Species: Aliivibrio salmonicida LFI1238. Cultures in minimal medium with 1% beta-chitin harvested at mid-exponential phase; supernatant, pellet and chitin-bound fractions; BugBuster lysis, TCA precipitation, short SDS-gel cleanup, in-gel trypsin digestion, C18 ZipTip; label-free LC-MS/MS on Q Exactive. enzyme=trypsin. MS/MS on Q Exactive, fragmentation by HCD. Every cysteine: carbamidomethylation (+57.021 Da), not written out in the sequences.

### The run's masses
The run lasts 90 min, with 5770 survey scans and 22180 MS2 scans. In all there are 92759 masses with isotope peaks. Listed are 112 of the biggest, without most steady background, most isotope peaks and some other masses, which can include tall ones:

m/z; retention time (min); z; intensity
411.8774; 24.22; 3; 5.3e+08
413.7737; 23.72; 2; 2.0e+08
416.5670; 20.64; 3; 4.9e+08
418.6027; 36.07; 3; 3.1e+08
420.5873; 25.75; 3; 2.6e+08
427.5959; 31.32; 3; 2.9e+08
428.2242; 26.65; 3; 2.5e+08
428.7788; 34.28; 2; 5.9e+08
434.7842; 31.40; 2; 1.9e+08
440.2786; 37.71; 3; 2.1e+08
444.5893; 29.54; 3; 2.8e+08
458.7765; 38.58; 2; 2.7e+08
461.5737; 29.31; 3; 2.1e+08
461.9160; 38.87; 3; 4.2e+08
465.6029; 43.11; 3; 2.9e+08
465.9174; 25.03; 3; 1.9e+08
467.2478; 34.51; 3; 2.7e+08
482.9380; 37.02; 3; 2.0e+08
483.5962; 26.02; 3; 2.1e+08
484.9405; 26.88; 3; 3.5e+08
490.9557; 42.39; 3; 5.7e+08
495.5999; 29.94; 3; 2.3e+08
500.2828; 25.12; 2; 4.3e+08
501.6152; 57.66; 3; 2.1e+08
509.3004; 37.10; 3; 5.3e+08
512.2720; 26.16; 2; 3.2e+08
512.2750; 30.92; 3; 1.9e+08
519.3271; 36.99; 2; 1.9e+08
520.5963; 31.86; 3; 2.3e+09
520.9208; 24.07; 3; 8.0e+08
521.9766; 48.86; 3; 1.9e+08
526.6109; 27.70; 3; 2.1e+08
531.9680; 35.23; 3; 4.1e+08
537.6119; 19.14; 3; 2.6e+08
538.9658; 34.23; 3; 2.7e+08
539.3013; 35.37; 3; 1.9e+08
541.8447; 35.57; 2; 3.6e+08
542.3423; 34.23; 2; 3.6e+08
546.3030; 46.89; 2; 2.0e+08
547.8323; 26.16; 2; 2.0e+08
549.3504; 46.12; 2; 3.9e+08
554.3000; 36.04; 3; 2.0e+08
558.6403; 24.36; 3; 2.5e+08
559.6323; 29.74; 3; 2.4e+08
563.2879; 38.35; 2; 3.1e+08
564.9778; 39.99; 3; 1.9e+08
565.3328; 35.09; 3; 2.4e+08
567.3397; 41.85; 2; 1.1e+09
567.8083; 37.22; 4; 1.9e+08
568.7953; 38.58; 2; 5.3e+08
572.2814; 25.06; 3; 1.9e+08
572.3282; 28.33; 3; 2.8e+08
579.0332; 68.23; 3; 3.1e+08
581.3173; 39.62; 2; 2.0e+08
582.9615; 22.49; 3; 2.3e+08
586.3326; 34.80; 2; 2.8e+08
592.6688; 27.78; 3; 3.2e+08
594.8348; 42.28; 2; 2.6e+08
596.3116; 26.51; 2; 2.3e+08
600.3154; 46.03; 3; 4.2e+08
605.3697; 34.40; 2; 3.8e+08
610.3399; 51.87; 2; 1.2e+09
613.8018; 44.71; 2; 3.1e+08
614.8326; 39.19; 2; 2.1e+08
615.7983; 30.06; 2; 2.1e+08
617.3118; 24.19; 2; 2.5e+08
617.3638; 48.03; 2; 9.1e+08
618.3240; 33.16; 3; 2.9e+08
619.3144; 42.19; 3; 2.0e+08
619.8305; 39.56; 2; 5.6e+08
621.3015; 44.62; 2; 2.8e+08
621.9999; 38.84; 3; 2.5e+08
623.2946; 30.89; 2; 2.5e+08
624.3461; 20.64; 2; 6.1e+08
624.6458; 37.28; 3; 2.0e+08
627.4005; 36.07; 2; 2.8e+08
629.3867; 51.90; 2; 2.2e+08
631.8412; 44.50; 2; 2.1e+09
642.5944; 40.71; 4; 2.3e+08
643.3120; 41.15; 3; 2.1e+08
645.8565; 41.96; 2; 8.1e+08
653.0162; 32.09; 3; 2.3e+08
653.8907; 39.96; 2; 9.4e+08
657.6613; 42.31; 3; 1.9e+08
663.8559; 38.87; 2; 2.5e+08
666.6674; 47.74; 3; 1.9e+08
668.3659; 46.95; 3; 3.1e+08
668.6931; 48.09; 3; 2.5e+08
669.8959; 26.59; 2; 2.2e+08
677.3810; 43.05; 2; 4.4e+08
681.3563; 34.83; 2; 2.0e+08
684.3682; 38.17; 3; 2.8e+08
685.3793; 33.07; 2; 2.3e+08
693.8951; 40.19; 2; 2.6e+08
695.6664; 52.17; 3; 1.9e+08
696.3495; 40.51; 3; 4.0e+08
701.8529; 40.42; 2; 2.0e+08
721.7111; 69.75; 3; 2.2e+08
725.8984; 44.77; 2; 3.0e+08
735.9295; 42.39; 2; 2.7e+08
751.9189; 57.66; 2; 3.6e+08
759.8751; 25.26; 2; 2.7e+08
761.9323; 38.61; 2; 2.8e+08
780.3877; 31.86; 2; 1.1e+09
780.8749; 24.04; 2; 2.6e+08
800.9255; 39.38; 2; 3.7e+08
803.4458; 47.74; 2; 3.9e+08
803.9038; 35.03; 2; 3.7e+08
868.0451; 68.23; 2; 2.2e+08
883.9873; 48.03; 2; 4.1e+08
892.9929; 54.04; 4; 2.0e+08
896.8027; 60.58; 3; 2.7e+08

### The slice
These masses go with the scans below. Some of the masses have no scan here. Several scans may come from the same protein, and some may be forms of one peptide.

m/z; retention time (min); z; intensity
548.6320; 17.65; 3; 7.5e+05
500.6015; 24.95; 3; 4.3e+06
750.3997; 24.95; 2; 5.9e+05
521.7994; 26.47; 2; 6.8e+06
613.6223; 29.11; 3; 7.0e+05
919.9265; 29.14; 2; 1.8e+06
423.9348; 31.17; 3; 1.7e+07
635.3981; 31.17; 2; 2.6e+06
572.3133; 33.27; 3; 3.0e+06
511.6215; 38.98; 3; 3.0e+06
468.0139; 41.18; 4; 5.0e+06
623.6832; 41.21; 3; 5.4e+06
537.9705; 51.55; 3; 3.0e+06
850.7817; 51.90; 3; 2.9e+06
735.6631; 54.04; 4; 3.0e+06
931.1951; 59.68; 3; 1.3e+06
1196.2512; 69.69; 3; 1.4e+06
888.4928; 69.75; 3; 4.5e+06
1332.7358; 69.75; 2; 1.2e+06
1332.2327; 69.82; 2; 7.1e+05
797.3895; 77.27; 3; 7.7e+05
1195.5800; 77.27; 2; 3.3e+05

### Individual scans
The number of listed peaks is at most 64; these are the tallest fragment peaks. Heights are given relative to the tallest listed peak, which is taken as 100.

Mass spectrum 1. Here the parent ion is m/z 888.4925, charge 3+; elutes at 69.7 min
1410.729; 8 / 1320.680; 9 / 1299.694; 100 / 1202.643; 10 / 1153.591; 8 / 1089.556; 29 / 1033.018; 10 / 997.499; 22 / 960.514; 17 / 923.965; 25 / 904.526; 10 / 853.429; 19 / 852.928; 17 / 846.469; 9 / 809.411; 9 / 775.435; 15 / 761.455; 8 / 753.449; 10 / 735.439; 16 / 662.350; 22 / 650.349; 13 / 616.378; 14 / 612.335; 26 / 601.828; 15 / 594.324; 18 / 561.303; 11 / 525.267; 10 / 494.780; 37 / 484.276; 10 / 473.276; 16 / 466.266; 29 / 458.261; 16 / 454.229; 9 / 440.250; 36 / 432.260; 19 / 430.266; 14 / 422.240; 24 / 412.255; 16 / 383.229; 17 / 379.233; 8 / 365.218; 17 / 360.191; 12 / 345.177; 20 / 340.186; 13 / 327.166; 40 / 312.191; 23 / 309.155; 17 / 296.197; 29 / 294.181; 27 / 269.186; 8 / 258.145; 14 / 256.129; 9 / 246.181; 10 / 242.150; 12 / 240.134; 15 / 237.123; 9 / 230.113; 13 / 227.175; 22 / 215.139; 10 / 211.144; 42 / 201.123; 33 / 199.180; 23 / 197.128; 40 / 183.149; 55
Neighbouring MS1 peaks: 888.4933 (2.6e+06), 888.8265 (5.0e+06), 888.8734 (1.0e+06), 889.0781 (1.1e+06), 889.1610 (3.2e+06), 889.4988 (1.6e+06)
Peak labels: y2 +VK 246.181; y3 +W 432.260; y4 +E 561.303; y5 +T 662.350; y6 +L 775.435; y7 +A 846.469; y8 +N 960.514; y9 +E 1089.556; y10 +I 1202.643; y10²⁺ 601.828; y11 +P 1299.694; y11²⁺ 650.349; b2 +SI 201.123; b3 +G 258.145; b4 +S 345.177; b5 +L 458.261; b8 +PVV 753.449; y12-NH3 1410.729; b3-H2O 240.134; b4-H2O 327.166; b5-H2O 440.250; b8-H2O 735.439; a5 430.266; int. PLT-H2O 294.181; int. PVV 296.197; int. PLT 312.191; int. PIE 340.186; int. PLTA 383.229; int. PIEN 454.229; int. PLTAT 484.276; int. PIENA 525.267; int. PLTATQ 612.335
Call: SIGSLPVVPLTATQPIENALTEWVK (almost certain)
Source protein: Recombination-associated protein RdgC (rdgC, B6EK88)

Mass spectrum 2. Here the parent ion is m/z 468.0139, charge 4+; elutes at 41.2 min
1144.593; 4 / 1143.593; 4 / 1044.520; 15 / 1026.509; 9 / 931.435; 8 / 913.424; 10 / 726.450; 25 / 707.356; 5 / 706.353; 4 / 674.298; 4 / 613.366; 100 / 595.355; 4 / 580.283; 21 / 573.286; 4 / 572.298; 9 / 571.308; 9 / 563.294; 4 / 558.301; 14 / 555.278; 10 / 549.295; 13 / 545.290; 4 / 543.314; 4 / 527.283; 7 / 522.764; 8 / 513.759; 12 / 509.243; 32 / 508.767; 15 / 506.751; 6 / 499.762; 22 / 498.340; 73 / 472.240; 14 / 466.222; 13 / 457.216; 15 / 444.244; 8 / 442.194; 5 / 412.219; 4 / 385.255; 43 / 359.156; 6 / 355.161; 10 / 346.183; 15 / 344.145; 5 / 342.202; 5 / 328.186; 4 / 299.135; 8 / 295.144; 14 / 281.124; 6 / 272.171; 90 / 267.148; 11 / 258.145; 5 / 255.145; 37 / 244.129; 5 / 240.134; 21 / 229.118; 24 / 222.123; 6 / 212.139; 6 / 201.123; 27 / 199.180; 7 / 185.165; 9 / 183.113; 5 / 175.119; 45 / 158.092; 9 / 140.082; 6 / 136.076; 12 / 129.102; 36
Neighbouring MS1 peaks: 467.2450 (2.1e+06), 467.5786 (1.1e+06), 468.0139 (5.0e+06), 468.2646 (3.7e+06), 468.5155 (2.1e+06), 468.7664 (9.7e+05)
Peak labels: y1 +R 175.119; y2 +P 272.171; y3 +L 385.255; y4 +L 498.340; y5 +D 613.366; y6 +I 726.450; b2 +EK 258.145; b5 +DSI 573.286; b8 +KDD 931.435; b8²⁺ 466.222; b9 +I 1044.520; b9²⁺ 522.764; b10 +V 1143.593; b10²⁺ 572.298; y1-NH3 158.092; y2-NH3 255.145; y5-H2O 595.355; b2-H2O 240.134; b3-H2O 355.161; b4-H2O 442.194; b5-H2O 555.278; b8-H2O 913.424; b8-H2O²⁺ 457.216; b9-H2O 1026.509; b9-H2O²⁺ 513.759; b10-H2O²⁺ 563.294; a5 545.290; int. SI-H2O 183.113; int. SI 201.123; int. DI 229.118; int. KD 244.129; int. DIV 328.186; int. IDL 342.202; int. DDI 344.145; int. KDD 359.156; int. KDSI 444.244; int. IKDD 472.240; b10 isotope 1144.593
Call: EKDSIKDDIVIDLLPR (almost certain)
Source protein: Recombination-associated protein RdgC (rdgC, B6EK88)
Looks chimeric with: FFIPSNLAYGNR, charge 3, m/z 466.91; its peaks: b2 295.144; y3 346.183; y4 509.243; y5 580.283; b6 706.353

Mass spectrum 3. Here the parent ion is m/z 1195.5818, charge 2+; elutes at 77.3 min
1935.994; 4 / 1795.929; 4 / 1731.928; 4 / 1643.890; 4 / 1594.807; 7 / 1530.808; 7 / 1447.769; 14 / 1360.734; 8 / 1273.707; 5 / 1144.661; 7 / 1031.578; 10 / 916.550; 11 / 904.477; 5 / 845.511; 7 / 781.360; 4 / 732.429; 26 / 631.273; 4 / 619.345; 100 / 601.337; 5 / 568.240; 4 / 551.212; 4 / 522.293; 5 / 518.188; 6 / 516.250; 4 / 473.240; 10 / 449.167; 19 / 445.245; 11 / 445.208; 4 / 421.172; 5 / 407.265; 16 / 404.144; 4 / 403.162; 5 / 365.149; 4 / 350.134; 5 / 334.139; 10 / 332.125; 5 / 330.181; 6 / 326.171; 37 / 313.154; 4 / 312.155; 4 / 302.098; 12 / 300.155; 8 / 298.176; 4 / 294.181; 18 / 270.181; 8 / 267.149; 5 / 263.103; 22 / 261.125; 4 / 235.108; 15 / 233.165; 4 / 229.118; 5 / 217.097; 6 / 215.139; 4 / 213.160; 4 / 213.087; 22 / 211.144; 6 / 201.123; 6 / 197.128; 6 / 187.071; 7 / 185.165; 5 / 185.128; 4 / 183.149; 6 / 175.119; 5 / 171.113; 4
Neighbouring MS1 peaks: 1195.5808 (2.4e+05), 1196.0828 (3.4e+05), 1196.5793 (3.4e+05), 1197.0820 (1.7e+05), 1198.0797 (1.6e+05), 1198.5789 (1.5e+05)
Peak labels: y2 +FK 294.181; y3 +L 407.265; y4 +D 522.293; y5 +P 619.345; y6 +L 732.429; y7 +L 845.511; y8 +A 916.550; y9 +D 1031.578; y10 +L 1144.661; y11 +E 1273.707; y12 +S 1360.734; y13 +S 1447.769; y14 +M(+15.99) 1594.807; b2 +FD 263.103; b3 +A 334.139; b4 +D 449.167; y5-H2O 601.337; y14-CH4SO 1530.808; y15-CH4SO 1643.890; a2 235.108; a4 421.172; int. LP-CO 183.149; int. AL 185.128; int. DA 187.071; int. SL 201.123; int. LP 211.144; int. PD 213.087; int. LD 229.118; int. LM(+15.99) 261.125; int. LDA 300.155; int. DAD 302.098; int. LPD 326.171; int. DFS-H2O 332.125; int. DFS 350.134; int. PDLF 473.240
Call: FDADFSLM(+15.99)SSELDALLPDLFK (almost certain)
Source protein: Recombination-associated protein RdgC (rdgC, B6EK88)

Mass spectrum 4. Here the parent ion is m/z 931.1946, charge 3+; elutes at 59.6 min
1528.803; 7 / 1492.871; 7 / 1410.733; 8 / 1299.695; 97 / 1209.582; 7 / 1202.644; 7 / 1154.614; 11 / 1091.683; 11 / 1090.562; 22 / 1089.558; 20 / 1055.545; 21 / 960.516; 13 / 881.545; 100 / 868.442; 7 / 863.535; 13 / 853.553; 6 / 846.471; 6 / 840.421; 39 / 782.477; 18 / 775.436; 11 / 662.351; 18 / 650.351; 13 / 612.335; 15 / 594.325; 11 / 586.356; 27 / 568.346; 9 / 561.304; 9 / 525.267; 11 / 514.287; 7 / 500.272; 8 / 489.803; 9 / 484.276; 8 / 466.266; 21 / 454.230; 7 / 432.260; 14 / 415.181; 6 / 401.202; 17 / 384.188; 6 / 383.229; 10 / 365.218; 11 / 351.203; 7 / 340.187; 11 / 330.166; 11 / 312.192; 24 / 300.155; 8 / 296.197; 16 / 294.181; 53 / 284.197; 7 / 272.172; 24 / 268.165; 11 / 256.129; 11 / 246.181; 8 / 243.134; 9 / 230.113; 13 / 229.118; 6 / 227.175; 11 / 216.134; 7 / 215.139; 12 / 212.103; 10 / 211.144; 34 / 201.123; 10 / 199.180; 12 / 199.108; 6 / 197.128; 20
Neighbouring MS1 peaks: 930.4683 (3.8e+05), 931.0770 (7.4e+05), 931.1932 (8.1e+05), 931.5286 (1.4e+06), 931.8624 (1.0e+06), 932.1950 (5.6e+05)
Against scan 1, this peptide measures about 128.11 Da heavier. Shared peaks include scan 1's y5, y6, y7, y8, y9, y10, y11 and y11²⁺. Moved by the same mass: scan 1's b5 to 586.356 (b6 here), b8 to 881.545 (b9 here).
Peak labels: y2 +VK 246.181; y3 +W 432.260; y4 +E 561.304; y5 +T 662.351; y6 +L 775.436; y7 +A 846.471; y8 +N 960.516; y9 +E 1089.558; y10 +I 1202.644; y11 +P 1299.695; y11²⁺ 650.351; y13 +TQ 1528.803; b2 +KS 216.134; b6 586.356; b8 +PV 782.477; b9 +V 881.545; b10²⁺ +P 489.803; b11 +L 1091.683; b15 1492.871; y12-NH3 1410.733; b2-NH3 199.108; b3-NH3 312.192; b6-H2O 568.346; b8-NH3²⁺ 383.229; b9-H2O 863.535; a9 853.553; int. PV 197.128; int. SI 201.123; int. LP 211.144; int. TQ-H2O 212.103; int. LT 215.139; int. TQ 230.113; int. IE 243.134; int. PVV 296.197; int. PIE 340.187; int. PIEN 454.230; int. PLTAT 484.276; int. PIENA 525.267; int. PLTATQ 612.335; y9 isotope 1090.562
Call: KSIGSLPVVPLTATQPIENALTEWVK (almost certain)
Source protein: Recombination-associated protein RdgC (rdgC, B6EK88)

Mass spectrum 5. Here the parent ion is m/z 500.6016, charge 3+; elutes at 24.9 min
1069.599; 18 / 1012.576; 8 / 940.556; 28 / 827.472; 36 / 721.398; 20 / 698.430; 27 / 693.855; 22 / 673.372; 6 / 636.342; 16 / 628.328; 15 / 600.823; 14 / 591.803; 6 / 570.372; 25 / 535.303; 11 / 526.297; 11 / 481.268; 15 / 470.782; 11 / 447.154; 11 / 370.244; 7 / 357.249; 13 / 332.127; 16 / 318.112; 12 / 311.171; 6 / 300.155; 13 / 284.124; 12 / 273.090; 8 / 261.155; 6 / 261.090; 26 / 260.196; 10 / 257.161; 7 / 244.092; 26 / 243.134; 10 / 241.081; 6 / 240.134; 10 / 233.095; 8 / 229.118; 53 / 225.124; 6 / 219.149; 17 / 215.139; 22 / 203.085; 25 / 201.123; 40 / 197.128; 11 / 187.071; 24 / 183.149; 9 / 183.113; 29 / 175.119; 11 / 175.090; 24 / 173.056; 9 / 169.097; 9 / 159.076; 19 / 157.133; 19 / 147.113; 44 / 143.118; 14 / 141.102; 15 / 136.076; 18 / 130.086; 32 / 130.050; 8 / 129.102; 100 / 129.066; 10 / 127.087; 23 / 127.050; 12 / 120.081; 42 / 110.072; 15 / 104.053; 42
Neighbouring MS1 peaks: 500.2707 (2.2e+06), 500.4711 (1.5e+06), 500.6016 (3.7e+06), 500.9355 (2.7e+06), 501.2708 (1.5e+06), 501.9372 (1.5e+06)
Peak labels: y1 +K 147.113; y2 +L 260.196; y3 +P 357.249; y5 +GR 570.372; y6 +Q 698.430; y7 +E 827.472; y8 +L 940.556; y8²⁺ 470.782; y9 +E 1069.599; y9²⁺ 535.303; y10²⁺ +M 600.823; y11²⁺ +A 636.342; y12²⁺ +D 693.855; b2 +ID 229.118; b3 +A 300.155; y1-H2O 129.102; y1-NH3 130.086; y9-H2O²⁺ 526.297; a2 201.123; int. DAM 318.112; int. AME 332.127; int. DAME 447.154; immonium M 104.053
Call: IDAMELEQGRPLK (almost certain)
Source protein: Recombination-associated protein RdgC (rdgC, B6EK88)

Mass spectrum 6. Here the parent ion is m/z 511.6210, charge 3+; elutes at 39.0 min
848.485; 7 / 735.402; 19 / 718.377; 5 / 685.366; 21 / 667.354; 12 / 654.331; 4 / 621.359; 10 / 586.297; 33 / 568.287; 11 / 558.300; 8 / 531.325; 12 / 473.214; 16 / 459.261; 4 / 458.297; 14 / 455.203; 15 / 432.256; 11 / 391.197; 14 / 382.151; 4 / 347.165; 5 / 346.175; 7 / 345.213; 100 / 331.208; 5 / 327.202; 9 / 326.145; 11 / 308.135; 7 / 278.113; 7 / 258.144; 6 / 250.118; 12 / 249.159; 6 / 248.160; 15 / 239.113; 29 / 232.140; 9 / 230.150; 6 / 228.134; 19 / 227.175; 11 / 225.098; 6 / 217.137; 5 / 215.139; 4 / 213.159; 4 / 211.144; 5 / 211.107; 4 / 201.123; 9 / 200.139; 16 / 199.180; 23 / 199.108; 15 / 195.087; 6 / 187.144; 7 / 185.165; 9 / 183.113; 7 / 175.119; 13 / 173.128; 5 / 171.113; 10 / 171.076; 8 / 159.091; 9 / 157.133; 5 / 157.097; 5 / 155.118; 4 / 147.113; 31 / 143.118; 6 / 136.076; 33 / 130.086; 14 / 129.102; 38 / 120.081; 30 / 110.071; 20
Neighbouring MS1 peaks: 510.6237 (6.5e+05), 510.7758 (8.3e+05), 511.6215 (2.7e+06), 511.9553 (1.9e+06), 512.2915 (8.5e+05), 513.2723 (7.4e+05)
Peak labels: y1 +K 147.113; y2 +T 248.160; y3 +P 345.213; y4 +L 458.297; y5 +Y 621.359; y6 +N 735.402; y7 +L 848.485; b2 +TH 239.113; b3 +S 326.145; b4 +F 473.214; b5 +L 586.297; b6 +V 685.366; y1-H2O 129.102; y1-NH3 130.086; y2-H2O 230.150; y3-H2O 327.202; y6-NH3 718.377; b3-H2O 308.135; b4-H2O 455.203; b5-H2O 568.287; b6-H2O 667.354; a5 558.300; int. PT-CO 171.113; int. LV-CO 185.165; int. PT 199.108; int. LN-CO 200.139; int. LP 211.144; int. LV 213.159; int. HS 225.098; int. LN 228.134; int. NY-CO 250.118; int. NY 278.113; int. LNY 391.197; immonium H 110.071; immonium F 120.081; immonium Y 136.076
Call: THSFLVLNYLPTK (almost certain)
Source protein: Fructosamine kinase (VSAL_I1385, B6EKI4)

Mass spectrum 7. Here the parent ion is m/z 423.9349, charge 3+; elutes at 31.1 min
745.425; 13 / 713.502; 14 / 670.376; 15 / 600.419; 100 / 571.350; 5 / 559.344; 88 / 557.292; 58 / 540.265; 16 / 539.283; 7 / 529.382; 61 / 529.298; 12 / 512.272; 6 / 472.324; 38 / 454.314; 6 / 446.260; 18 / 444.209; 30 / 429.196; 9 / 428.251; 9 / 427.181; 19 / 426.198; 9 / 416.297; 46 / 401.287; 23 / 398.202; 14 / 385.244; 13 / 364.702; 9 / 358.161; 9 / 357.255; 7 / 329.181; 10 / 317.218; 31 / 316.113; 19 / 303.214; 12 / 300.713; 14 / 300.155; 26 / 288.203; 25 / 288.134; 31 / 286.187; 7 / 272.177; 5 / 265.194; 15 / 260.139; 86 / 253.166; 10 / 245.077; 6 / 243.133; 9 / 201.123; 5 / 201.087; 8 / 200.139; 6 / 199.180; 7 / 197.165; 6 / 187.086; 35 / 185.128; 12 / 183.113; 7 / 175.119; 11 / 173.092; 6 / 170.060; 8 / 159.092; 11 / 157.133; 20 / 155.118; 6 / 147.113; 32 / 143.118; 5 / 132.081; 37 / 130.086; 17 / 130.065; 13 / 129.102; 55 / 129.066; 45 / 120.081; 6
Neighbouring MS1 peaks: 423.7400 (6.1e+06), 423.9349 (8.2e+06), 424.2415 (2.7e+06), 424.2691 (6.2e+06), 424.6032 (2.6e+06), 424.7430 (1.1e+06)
Peak labels: y1 +K 147.113; y2 +R 303.214; y3 +L 416.297; y4 +L 529.382; y4²⁺ 265.194; y5 +A 600.419; y5²⁺ 300.713; y6 +L 713.502; y6²⁺ 357.255; y10²⁺ 571.350; b2 +KA 200.139; b3 +E 329.181; b4 +D 444.209; b5 +L 557.292; b6 +L 670.376; y1-H2O 129.102; y1-NH3 130.086; y2-NH3 286.187; b2-NH3 183.113; b4-H2O 426.198; b4-NH3 427.181; b5-H2O 539.283; b5-NH3 540.265; a5 529.298; int. AED 316.113; int. EDL 358.161; int. AEDL 429.196; int. ALLR 454.314
Call: KAEDLLALLRK (almost certain)
Source protein: Recombination-associated protein RdgC (rdgC, B6EK88)
Looks chimeric with: TWLEGLK, charge 2, m/z 423.74; its peaks: b2 288.134; y3 317.218; y4 446.260; y5 559.344; y6 745.425

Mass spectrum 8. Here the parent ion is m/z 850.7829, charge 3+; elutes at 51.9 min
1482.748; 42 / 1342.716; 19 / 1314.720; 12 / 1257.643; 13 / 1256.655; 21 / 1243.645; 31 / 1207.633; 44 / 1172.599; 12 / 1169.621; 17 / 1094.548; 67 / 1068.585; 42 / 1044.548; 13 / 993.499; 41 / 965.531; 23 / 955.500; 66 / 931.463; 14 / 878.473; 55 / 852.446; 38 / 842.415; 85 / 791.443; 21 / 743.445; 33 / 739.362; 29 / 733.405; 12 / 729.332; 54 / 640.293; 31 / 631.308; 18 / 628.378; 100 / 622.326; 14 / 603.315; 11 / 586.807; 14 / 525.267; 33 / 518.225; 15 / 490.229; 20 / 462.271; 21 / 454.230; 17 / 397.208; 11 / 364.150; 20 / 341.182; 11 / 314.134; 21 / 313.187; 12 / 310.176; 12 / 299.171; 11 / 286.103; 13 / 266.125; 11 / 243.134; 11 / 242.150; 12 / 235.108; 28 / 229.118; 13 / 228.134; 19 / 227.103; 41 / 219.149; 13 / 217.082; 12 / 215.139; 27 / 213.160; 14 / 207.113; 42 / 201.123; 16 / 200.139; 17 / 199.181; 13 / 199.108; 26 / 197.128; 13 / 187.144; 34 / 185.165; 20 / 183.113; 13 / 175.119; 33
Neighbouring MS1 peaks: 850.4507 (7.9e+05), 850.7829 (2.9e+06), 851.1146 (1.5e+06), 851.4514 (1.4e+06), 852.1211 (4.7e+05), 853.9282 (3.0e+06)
Peak labels: y2 +YK 310.176; y3 +S 397.208; y3²⁺ 199.108; y4 +G 454.230; y5 +A 525.267; y6 +D 640.293; y7 +V 739.362; y8 +I 852.446; y9 +I 965.531; y11 +GF 1169.621; y12 +S 1256.655; y14 +PE 1482.748; b2 +HQ 266.125; b6 729.332; b7 +L 842.415; b8 +I 955.500; b9 +L 1068.585; int. PES 314.134; int. PESGF 518.225; int. PESGFI 631.308
Call: HQQTYALILPESGFIIVDAGSYK (almost certain)
Source protein: Recombination-associated protein RdgC (rdgC, B6EK88)

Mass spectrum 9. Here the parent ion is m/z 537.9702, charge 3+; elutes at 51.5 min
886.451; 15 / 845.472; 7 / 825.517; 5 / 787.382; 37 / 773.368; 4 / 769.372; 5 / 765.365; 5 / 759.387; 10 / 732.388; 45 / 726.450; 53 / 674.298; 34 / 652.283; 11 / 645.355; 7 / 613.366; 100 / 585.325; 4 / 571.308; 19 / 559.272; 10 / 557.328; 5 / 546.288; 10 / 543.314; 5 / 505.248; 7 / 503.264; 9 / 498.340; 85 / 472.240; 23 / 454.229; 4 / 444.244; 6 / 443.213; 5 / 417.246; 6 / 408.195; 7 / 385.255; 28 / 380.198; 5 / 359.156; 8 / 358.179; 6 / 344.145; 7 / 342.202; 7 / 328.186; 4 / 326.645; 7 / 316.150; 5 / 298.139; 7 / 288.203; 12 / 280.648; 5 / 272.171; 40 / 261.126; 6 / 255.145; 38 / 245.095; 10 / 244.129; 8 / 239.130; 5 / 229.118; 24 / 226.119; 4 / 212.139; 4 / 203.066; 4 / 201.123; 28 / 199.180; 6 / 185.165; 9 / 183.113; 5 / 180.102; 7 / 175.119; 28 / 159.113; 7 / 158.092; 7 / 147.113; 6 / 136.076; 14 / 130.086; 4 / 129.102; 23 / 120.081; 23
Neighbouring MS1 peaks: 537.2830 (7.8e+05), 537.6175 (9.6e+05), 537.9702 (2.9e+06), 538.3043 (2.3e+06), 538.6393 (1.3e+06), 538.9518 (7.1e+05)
Relative to scan 2, the neutral mass is about 257.14 Da lighter. Recurring here: scan 2's y1, y2, y3, y4, y5 and y6. Moved by the same mass: that scan's b5 to 316.150 (b3 here), b8 to 674.298 (b6 here), b9 to 787.382 (b7 here), b10 to 886.451 (b8 here).
Peak labels: y1 +R 175.119; y2 +P 272.171; y3 +L 385.255; y4 +L 498.340; y5 +D 613.366; y6 +I 726.450; y7 +V 825.517; b2 +DS 203.066; b3 +I 316.150; b4 +K 444.244; b5 +D 559.272; b6 +D 674.298; b7 +I 787.382; b8 +V 886.451; y1-NH3 158.092; y2-NH3 255.145; b3-H2O 298.139; b7-H2O 769.372; a7 759.387; int. SI-H2O 183.113; int. SI 201.123; int. DI 229.118; int. KD 244.129; int. DIV 328.186; int. IDL 342.202; int. DDI 344.145; int. KDD 359.156; int. DDIV 443.213; int. IKDD 472.240
Call: DSIKDDIVIDLLPR (almost certain)
Source protein: Recombination-associated protein RdgC (rdgC, B6EK88)
Looks chimeric with: IM(+15.99)FPM(+15.99)IISVEEIR, charge 3, m/z 537.28; its peaks: b2 261.126; y2 288.203; b3 408.195; y3 417.246; b4 505.248; y4 546.288; y5 645.355; b5 652.283; y6 732.388; b6 765.365; y7 845.472

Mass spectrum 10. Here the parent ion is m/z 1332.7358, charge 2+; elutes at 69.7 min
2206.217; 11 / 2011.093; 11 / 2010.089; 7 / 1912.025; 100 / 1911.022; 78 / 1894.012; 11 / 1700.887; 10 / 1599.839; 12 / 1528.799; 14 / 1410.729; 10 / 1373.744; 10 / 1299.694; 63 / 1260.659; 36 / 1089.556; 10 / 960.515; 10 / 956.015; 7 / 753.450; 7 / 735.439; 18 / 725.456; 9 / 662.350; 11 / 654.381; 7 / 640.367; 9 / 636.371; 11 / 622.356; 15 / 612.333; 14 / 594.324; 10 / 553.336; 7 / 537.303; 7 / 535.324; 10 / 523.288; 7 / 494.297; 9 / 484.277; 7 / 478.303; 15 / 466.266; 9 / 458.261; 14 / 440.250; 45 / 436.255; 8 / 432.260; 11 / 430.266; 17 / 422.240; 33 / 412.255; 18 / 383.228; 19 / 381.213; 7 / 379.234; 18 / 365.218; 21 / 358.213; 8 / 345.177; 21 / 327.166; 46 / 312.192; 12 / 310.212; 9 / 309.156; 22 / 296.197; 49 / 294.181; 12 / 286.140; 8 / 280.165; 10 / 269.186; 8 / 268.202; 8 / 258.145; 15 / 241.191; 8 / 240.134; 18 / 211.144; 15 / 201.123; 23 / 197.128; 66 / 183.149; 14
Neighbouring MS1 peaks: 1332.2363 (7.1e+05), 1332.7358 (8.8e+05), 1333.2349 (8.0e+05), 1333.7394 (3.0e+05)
Peak labels: y3 +WVK 432.260; y5 +TE 662.350; y8 +NAL 960.515; y9 +E 1089.556; y11 +PI 1299.694; y13 +TQ 1528.799; y14 +A 1599.839; y15 +T 1700.887; y17 +PL 1911.022; y17²⁺ 956.015; y18 +V 2010.089; y20 +PV 2206.217; b2 +SI 201.123; b3 +G 258.145; b4 +S 345.177; b5 +L 458.261; b7 +PV 654.381; b8 +V 753.450; y12-NH3 1410.729; b3-H2O 240.134; b4-H2O 327.166; b5-H2O 440.250; b6-H2O 537.303; b7-H2O 636.371; b8-H2O 735.439; a5 430.266; a8 725.456; int. LP-CO 183.149; int. PV 197.128; int. LP 211.144; int. PLT-H2O 294.181; int. PVV 296.197; int. LPV 310.212; int. PLT 312.192; int. PLTA 383.228; int. PLTAT 484.277; int. PLTATQ 612.333; y17 isotope 1912.025; y18 isotope 2011.093
Call: SIGSLPVVPLTATQPIENALTEWVK isolated at M+1 (almost certain)
Source protein: Recombination-associated protein RdgC (rdgC, B6EK88)

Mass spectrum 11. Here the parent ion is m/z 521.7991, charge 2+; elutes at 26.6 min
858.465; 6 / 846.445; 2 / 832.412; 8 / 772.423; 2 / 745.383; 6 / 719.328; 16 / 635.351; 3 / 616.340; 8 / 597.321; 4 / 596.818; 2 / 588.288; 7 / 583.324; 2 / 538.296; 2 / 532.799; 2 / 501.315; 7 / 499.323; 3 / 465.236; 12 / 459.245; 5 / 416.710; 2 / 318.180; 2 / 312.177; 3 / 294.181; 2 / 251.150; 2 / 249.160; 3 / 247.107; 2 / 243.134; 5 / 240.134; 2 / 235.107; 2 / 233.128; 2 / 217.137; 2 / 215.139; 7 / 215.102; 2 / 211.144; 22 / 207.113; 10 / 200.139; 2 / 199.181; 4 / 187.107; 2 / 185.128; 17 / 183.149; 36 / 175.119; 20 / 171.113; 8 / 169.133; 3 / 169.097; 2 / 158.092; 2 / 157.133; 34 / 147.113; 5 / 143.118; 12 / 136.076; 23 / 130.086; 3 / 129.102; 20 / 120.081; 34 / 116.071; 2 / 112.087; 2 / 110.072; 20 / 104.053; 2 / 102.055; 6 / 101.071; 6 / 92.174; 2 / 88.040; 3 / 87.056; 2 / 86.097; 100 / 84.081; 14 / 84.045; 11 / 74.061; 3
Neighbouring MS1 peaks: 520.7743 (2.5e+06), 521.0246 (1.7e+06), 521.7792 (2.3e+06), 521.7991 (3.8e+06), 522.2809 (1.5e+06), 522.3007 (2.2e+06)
Peak labels: y1 +R 175.119; y5 501.315; y6 +D 616.340; y7 +E 745.383; y8 +L 858.465; b2 +AI 185.128; y1-NH3 158.092; a2 157.133; immonium E-H2O 84.045; immonium L/I 86.097; immonium D 88.040; immonium E 102.055; immonium R-NH3 112.087
Call: AILEDGGVIR (almost certain)
Source protein: Recombination-associated protein RdgC (rdgC, B6EK88)
Looks chimeric with: LPLMEFHR, charge 2, m/z 521.78; its peaks: b2 211.144; y2 312.177; y3 459.245; y4 588.288; y5 719.328; y6 832.412

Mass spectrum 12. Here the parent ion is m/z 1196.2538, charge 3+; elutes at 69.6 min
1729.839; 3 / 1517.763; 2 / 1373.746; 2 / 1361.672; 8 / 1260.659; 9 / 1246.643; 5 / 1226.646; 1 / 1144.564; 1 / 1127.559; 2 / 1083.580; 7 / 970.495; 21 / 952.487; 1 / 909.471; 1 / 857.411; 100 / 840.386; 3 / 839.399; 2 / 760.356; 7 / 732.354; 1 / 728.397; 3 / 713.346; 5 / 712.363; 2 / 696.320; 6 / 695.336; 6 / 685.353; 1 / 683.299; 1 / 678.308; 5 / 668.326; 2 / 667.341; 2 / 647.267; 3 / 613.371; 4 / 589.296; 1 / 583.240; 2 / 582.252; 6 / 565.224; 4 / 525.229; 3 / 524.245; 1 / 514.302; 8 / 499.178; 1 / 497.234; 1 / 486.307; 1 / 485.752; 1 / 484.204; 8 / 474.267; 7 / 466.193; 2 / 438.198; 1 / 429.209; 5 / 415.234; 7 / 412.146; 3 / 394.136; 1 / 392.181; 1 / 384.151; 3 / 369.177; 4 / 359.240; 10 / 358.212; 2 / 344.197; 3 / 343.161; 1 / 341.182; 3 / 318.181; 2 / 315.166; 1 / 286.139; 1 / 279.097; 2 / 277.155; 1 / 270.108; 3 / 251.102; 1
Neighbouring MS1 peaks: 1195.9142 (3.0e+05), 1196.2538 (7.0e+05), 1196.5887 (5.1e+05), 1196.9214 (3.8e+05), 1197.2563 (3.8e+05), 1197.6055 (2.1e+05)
Peak labels: none
Call: unknown

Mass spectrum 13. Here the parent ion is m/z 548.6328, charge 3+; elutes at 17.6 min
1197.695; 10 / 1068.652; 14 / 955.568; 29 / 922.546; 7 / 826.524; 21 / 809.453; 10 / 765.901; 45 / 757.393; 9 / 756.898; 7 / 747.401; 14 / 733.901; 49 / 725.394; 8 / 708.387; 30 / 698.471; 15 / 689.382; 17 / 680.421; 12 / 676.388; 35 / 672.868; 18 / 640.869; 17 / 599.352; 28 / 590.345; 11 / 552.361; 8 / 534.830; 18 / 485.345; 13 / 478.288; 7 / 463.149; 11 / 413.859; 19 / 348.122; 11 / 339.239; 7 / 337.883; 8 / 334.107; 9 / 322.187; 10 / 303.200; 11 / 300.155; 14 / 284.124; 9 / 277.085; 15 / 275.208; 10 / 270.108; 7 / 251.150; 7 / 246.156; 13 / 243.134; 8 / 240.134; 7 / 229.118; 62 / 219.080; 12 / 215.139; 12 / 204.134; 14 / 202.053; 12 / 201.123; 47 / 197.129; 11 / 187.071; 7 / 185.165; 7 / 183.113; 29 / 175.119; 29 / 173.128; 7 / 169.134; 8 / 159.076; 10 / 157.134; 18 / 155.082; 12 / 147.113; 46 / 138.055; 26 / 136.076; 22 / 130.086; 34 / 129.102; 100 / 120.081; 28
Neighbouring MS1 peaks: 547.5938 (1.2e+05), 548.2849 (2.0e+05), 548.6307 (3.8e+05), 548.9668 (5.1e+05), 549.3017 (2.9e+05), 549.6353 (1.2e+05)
Relative to scan 5, the neutral mass is about 144.09 Da heavier. Recurring here: scan 5's b2, b3 and y1. Moved by the same mass, divided by the ion's charge: that scan's y10²⁺ to 672.868 (y11²⁺ here), y11²⁺ to 708.387 (y12²⁺ here), y12²⁺ to 765.901 (y13²⁺ here).
Peak labels: y1 +K 147.113; y2 +K 275.208; y4 +PL 485.345; y6 +GR 698.471; y7 +Q 826.524; y8 +E 955.568; y8²⁺ 478.288; y9 +L 1068.652; y9²⁺ 534.830; y10 +E 1197.695; y10²⁺ 599.352; y11²⁺ +M(+15.99) 672.868; y12²⁺ +A 708.387; y13²⁺ +D 765.901; b2 +ID 229.118; b3 +A 300.155; y1-H2O 129.102; y1-NH3 130.086; y10-H2O²⁺ 590.345; y11-CH4SO²⁺ 640.869; y12-CH4SO²⁺ 676.388; y13-CH4SO²⁺ 733.901; y13-H2O²⁺ 756.898; y13-NH3²⁺ 757.393; a2 201.123; int. DA-CO 159.076; int. DA 187.071; int. EL-CO 215.139; int. AM(+15.99) 219.080; int. EL 243.134; int. M(+15.99)E 277.085; int. DAM(+15.99) 334.107; int. PLK 339.239; int. AM(+15.99)E 348.122; int. DAM(+15.99)E 463.149
Call: IDAM(+15.99)ELEQGRPLKK (almost certain)
Source protein: Recombination-associated protein RdgC (rdgC, B6EK88)

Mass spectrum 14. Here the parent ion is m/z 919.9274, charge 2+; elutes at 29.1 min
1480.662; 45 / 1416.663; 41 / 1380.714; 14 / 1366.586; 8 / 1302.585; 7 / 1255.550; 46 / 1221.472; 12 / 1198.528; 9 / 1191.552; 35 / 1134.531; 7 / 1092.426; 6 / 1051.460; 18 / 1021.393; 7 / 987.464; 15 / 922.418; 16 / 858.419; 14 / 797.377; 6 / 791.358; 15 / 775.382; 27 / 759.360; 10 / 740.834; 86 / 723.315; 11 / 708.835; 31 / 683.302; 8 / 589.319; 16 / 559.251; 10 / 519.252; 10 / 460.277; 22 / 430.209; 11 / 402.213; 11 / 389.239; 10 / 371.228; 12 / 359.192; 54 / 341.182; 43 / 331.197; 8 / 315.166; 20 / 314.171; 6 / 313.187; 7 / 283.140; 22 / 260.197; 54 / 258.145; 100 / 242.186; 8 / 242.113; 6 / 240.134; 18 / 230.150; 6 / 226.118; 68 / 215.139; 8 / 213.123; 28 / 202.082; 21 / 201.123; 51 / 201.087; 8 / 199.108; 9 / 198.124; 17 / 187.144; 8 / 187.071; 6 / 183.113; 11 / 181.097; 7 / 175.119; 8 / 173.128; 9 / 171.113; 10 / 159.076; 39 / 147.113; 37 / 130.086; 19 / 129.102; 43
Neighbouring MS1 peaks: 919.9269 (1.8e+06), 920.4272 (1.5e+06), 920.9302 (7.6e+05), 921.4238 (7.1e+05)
Peak labels: y1 +K 147.113; y2 +L 260.197; y3 +E 389.239; y4 +A 460.277; y5 +E 589.319; y7 +GE 775.382; y8 +M(+15.99) 922.418; y9 +E 1051.460; y10 +F 1198.528; y11 +G 1255.550; y13 +PQ 1480.662; y13²⁺ 740.834; y14²⁺ +T 791.358; b2 +TG 159.076; b3 +V 258.145; b4 +T 359.192; y1-H2O 129.102; y1-NH3 130.086; y2-H2O 242.186; y3-H2O 371.228; y8-CH4SO 858.419; y9-CH4SO 987.464; y10-CH4SO 1134.531; y11-CH4SO 1191.552; y12-NH3 1366.586; y12-H2O²⁺ 683.302; y13-CH4SO 1416.663; y13-CH4SO²⁺ 708.835; y14-CH4SO²⁺ 759.360; b3-H2O 240.134; b4-H2O 341.182; a3 230.150; a4 331.197; int. TP-CO 171.113; int. VT-CO 173.128; int. TP-H2O 181.097; int. VT-H2O 183.113; int. GE 187.071; int. PQ-CO 198.124; int. TP 199.108; int. EA 201.087; int. VT 201.123; int. PQ 226.118; int. PQG 283.140; int. AEL 314.171; int. PQGF 430.209; int. PQGFE 559.251
Call: TGVTPQGFEM(+15.99)GEEAELK (almost certain)
Source protein: Recombination-associated protein RdgC (rdgC, B6EK88)

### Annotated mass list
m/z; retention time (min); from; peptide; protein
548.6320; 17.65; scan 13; IDAM(+15.99)ELEQGRPLKK; rdgC
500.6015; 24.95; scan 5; IDAMELEQGRPLK; rdgC
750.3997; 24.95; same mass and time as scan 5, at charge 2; IDAMELEQGRPLK; rdgC
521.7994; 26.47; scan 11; AILEDGGVIR; rdgC
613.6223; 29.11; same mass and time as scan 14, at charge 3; TGVTPQGFEM(+15.99)GEEAELK; rdgC
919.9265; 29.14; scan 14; TGVTPQGFEM(+15.99)GEEAELK; rdgC
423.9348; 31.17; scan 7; KAEDLLALLRK; rdgC
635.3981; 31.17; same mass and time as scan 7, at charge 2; KAEDLLALLRK; rdgC
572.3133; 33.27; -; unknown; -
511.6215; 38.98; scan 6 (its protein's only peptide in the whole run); THSFLVLNYLPTK; Fructosamine kinase (B6EKI4) (rests on one peptide)
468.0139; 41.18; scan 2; EKDSIKDDIVIDLLPR; rdgC
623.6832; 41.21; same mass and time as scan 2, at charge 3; EKDSIKDDIVIDLLPR; rdgC
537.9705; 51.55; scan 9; DSIKDDIVIDLLPR; rdgC
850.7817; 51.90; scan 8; HQQTYALILPESGFIIVDAGSYK; rdgC
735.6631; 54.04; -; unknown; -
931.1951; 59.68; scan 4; KSIGSLPVVPLTATQPIENALTEWVK; rdgC
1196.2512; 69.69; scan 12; unknown; -
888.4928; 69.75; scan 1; SIGSLPVVPLTATQPIENALTEWVK; rdgC
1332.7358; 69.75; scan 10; SIGSLPVVPLTATQPIENALTEWVK isolated at M+1; rdgC
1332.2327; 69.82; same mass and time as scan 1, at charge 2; SIGSLPVVPLTATQPIENALTEWVK; rdgC
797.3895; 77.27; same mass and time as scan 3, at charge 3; FDADFSLM(+15.99)SSELDALLPDLFK; rdgC
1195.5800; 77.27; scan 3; FDADFSLM(+15.99)SSELDALLPDLFK; rdgC

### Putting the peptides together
- Scans 1, 2, 3, 4, 5, 7, 8, 9, 10, 11, 13 and 14: 11 peptides of Recombination-associated protein RdgC (rdgC, B6EK88). These scans cover residues 88-101, 103-118, 123-208 and 275-295 of its 304 residues.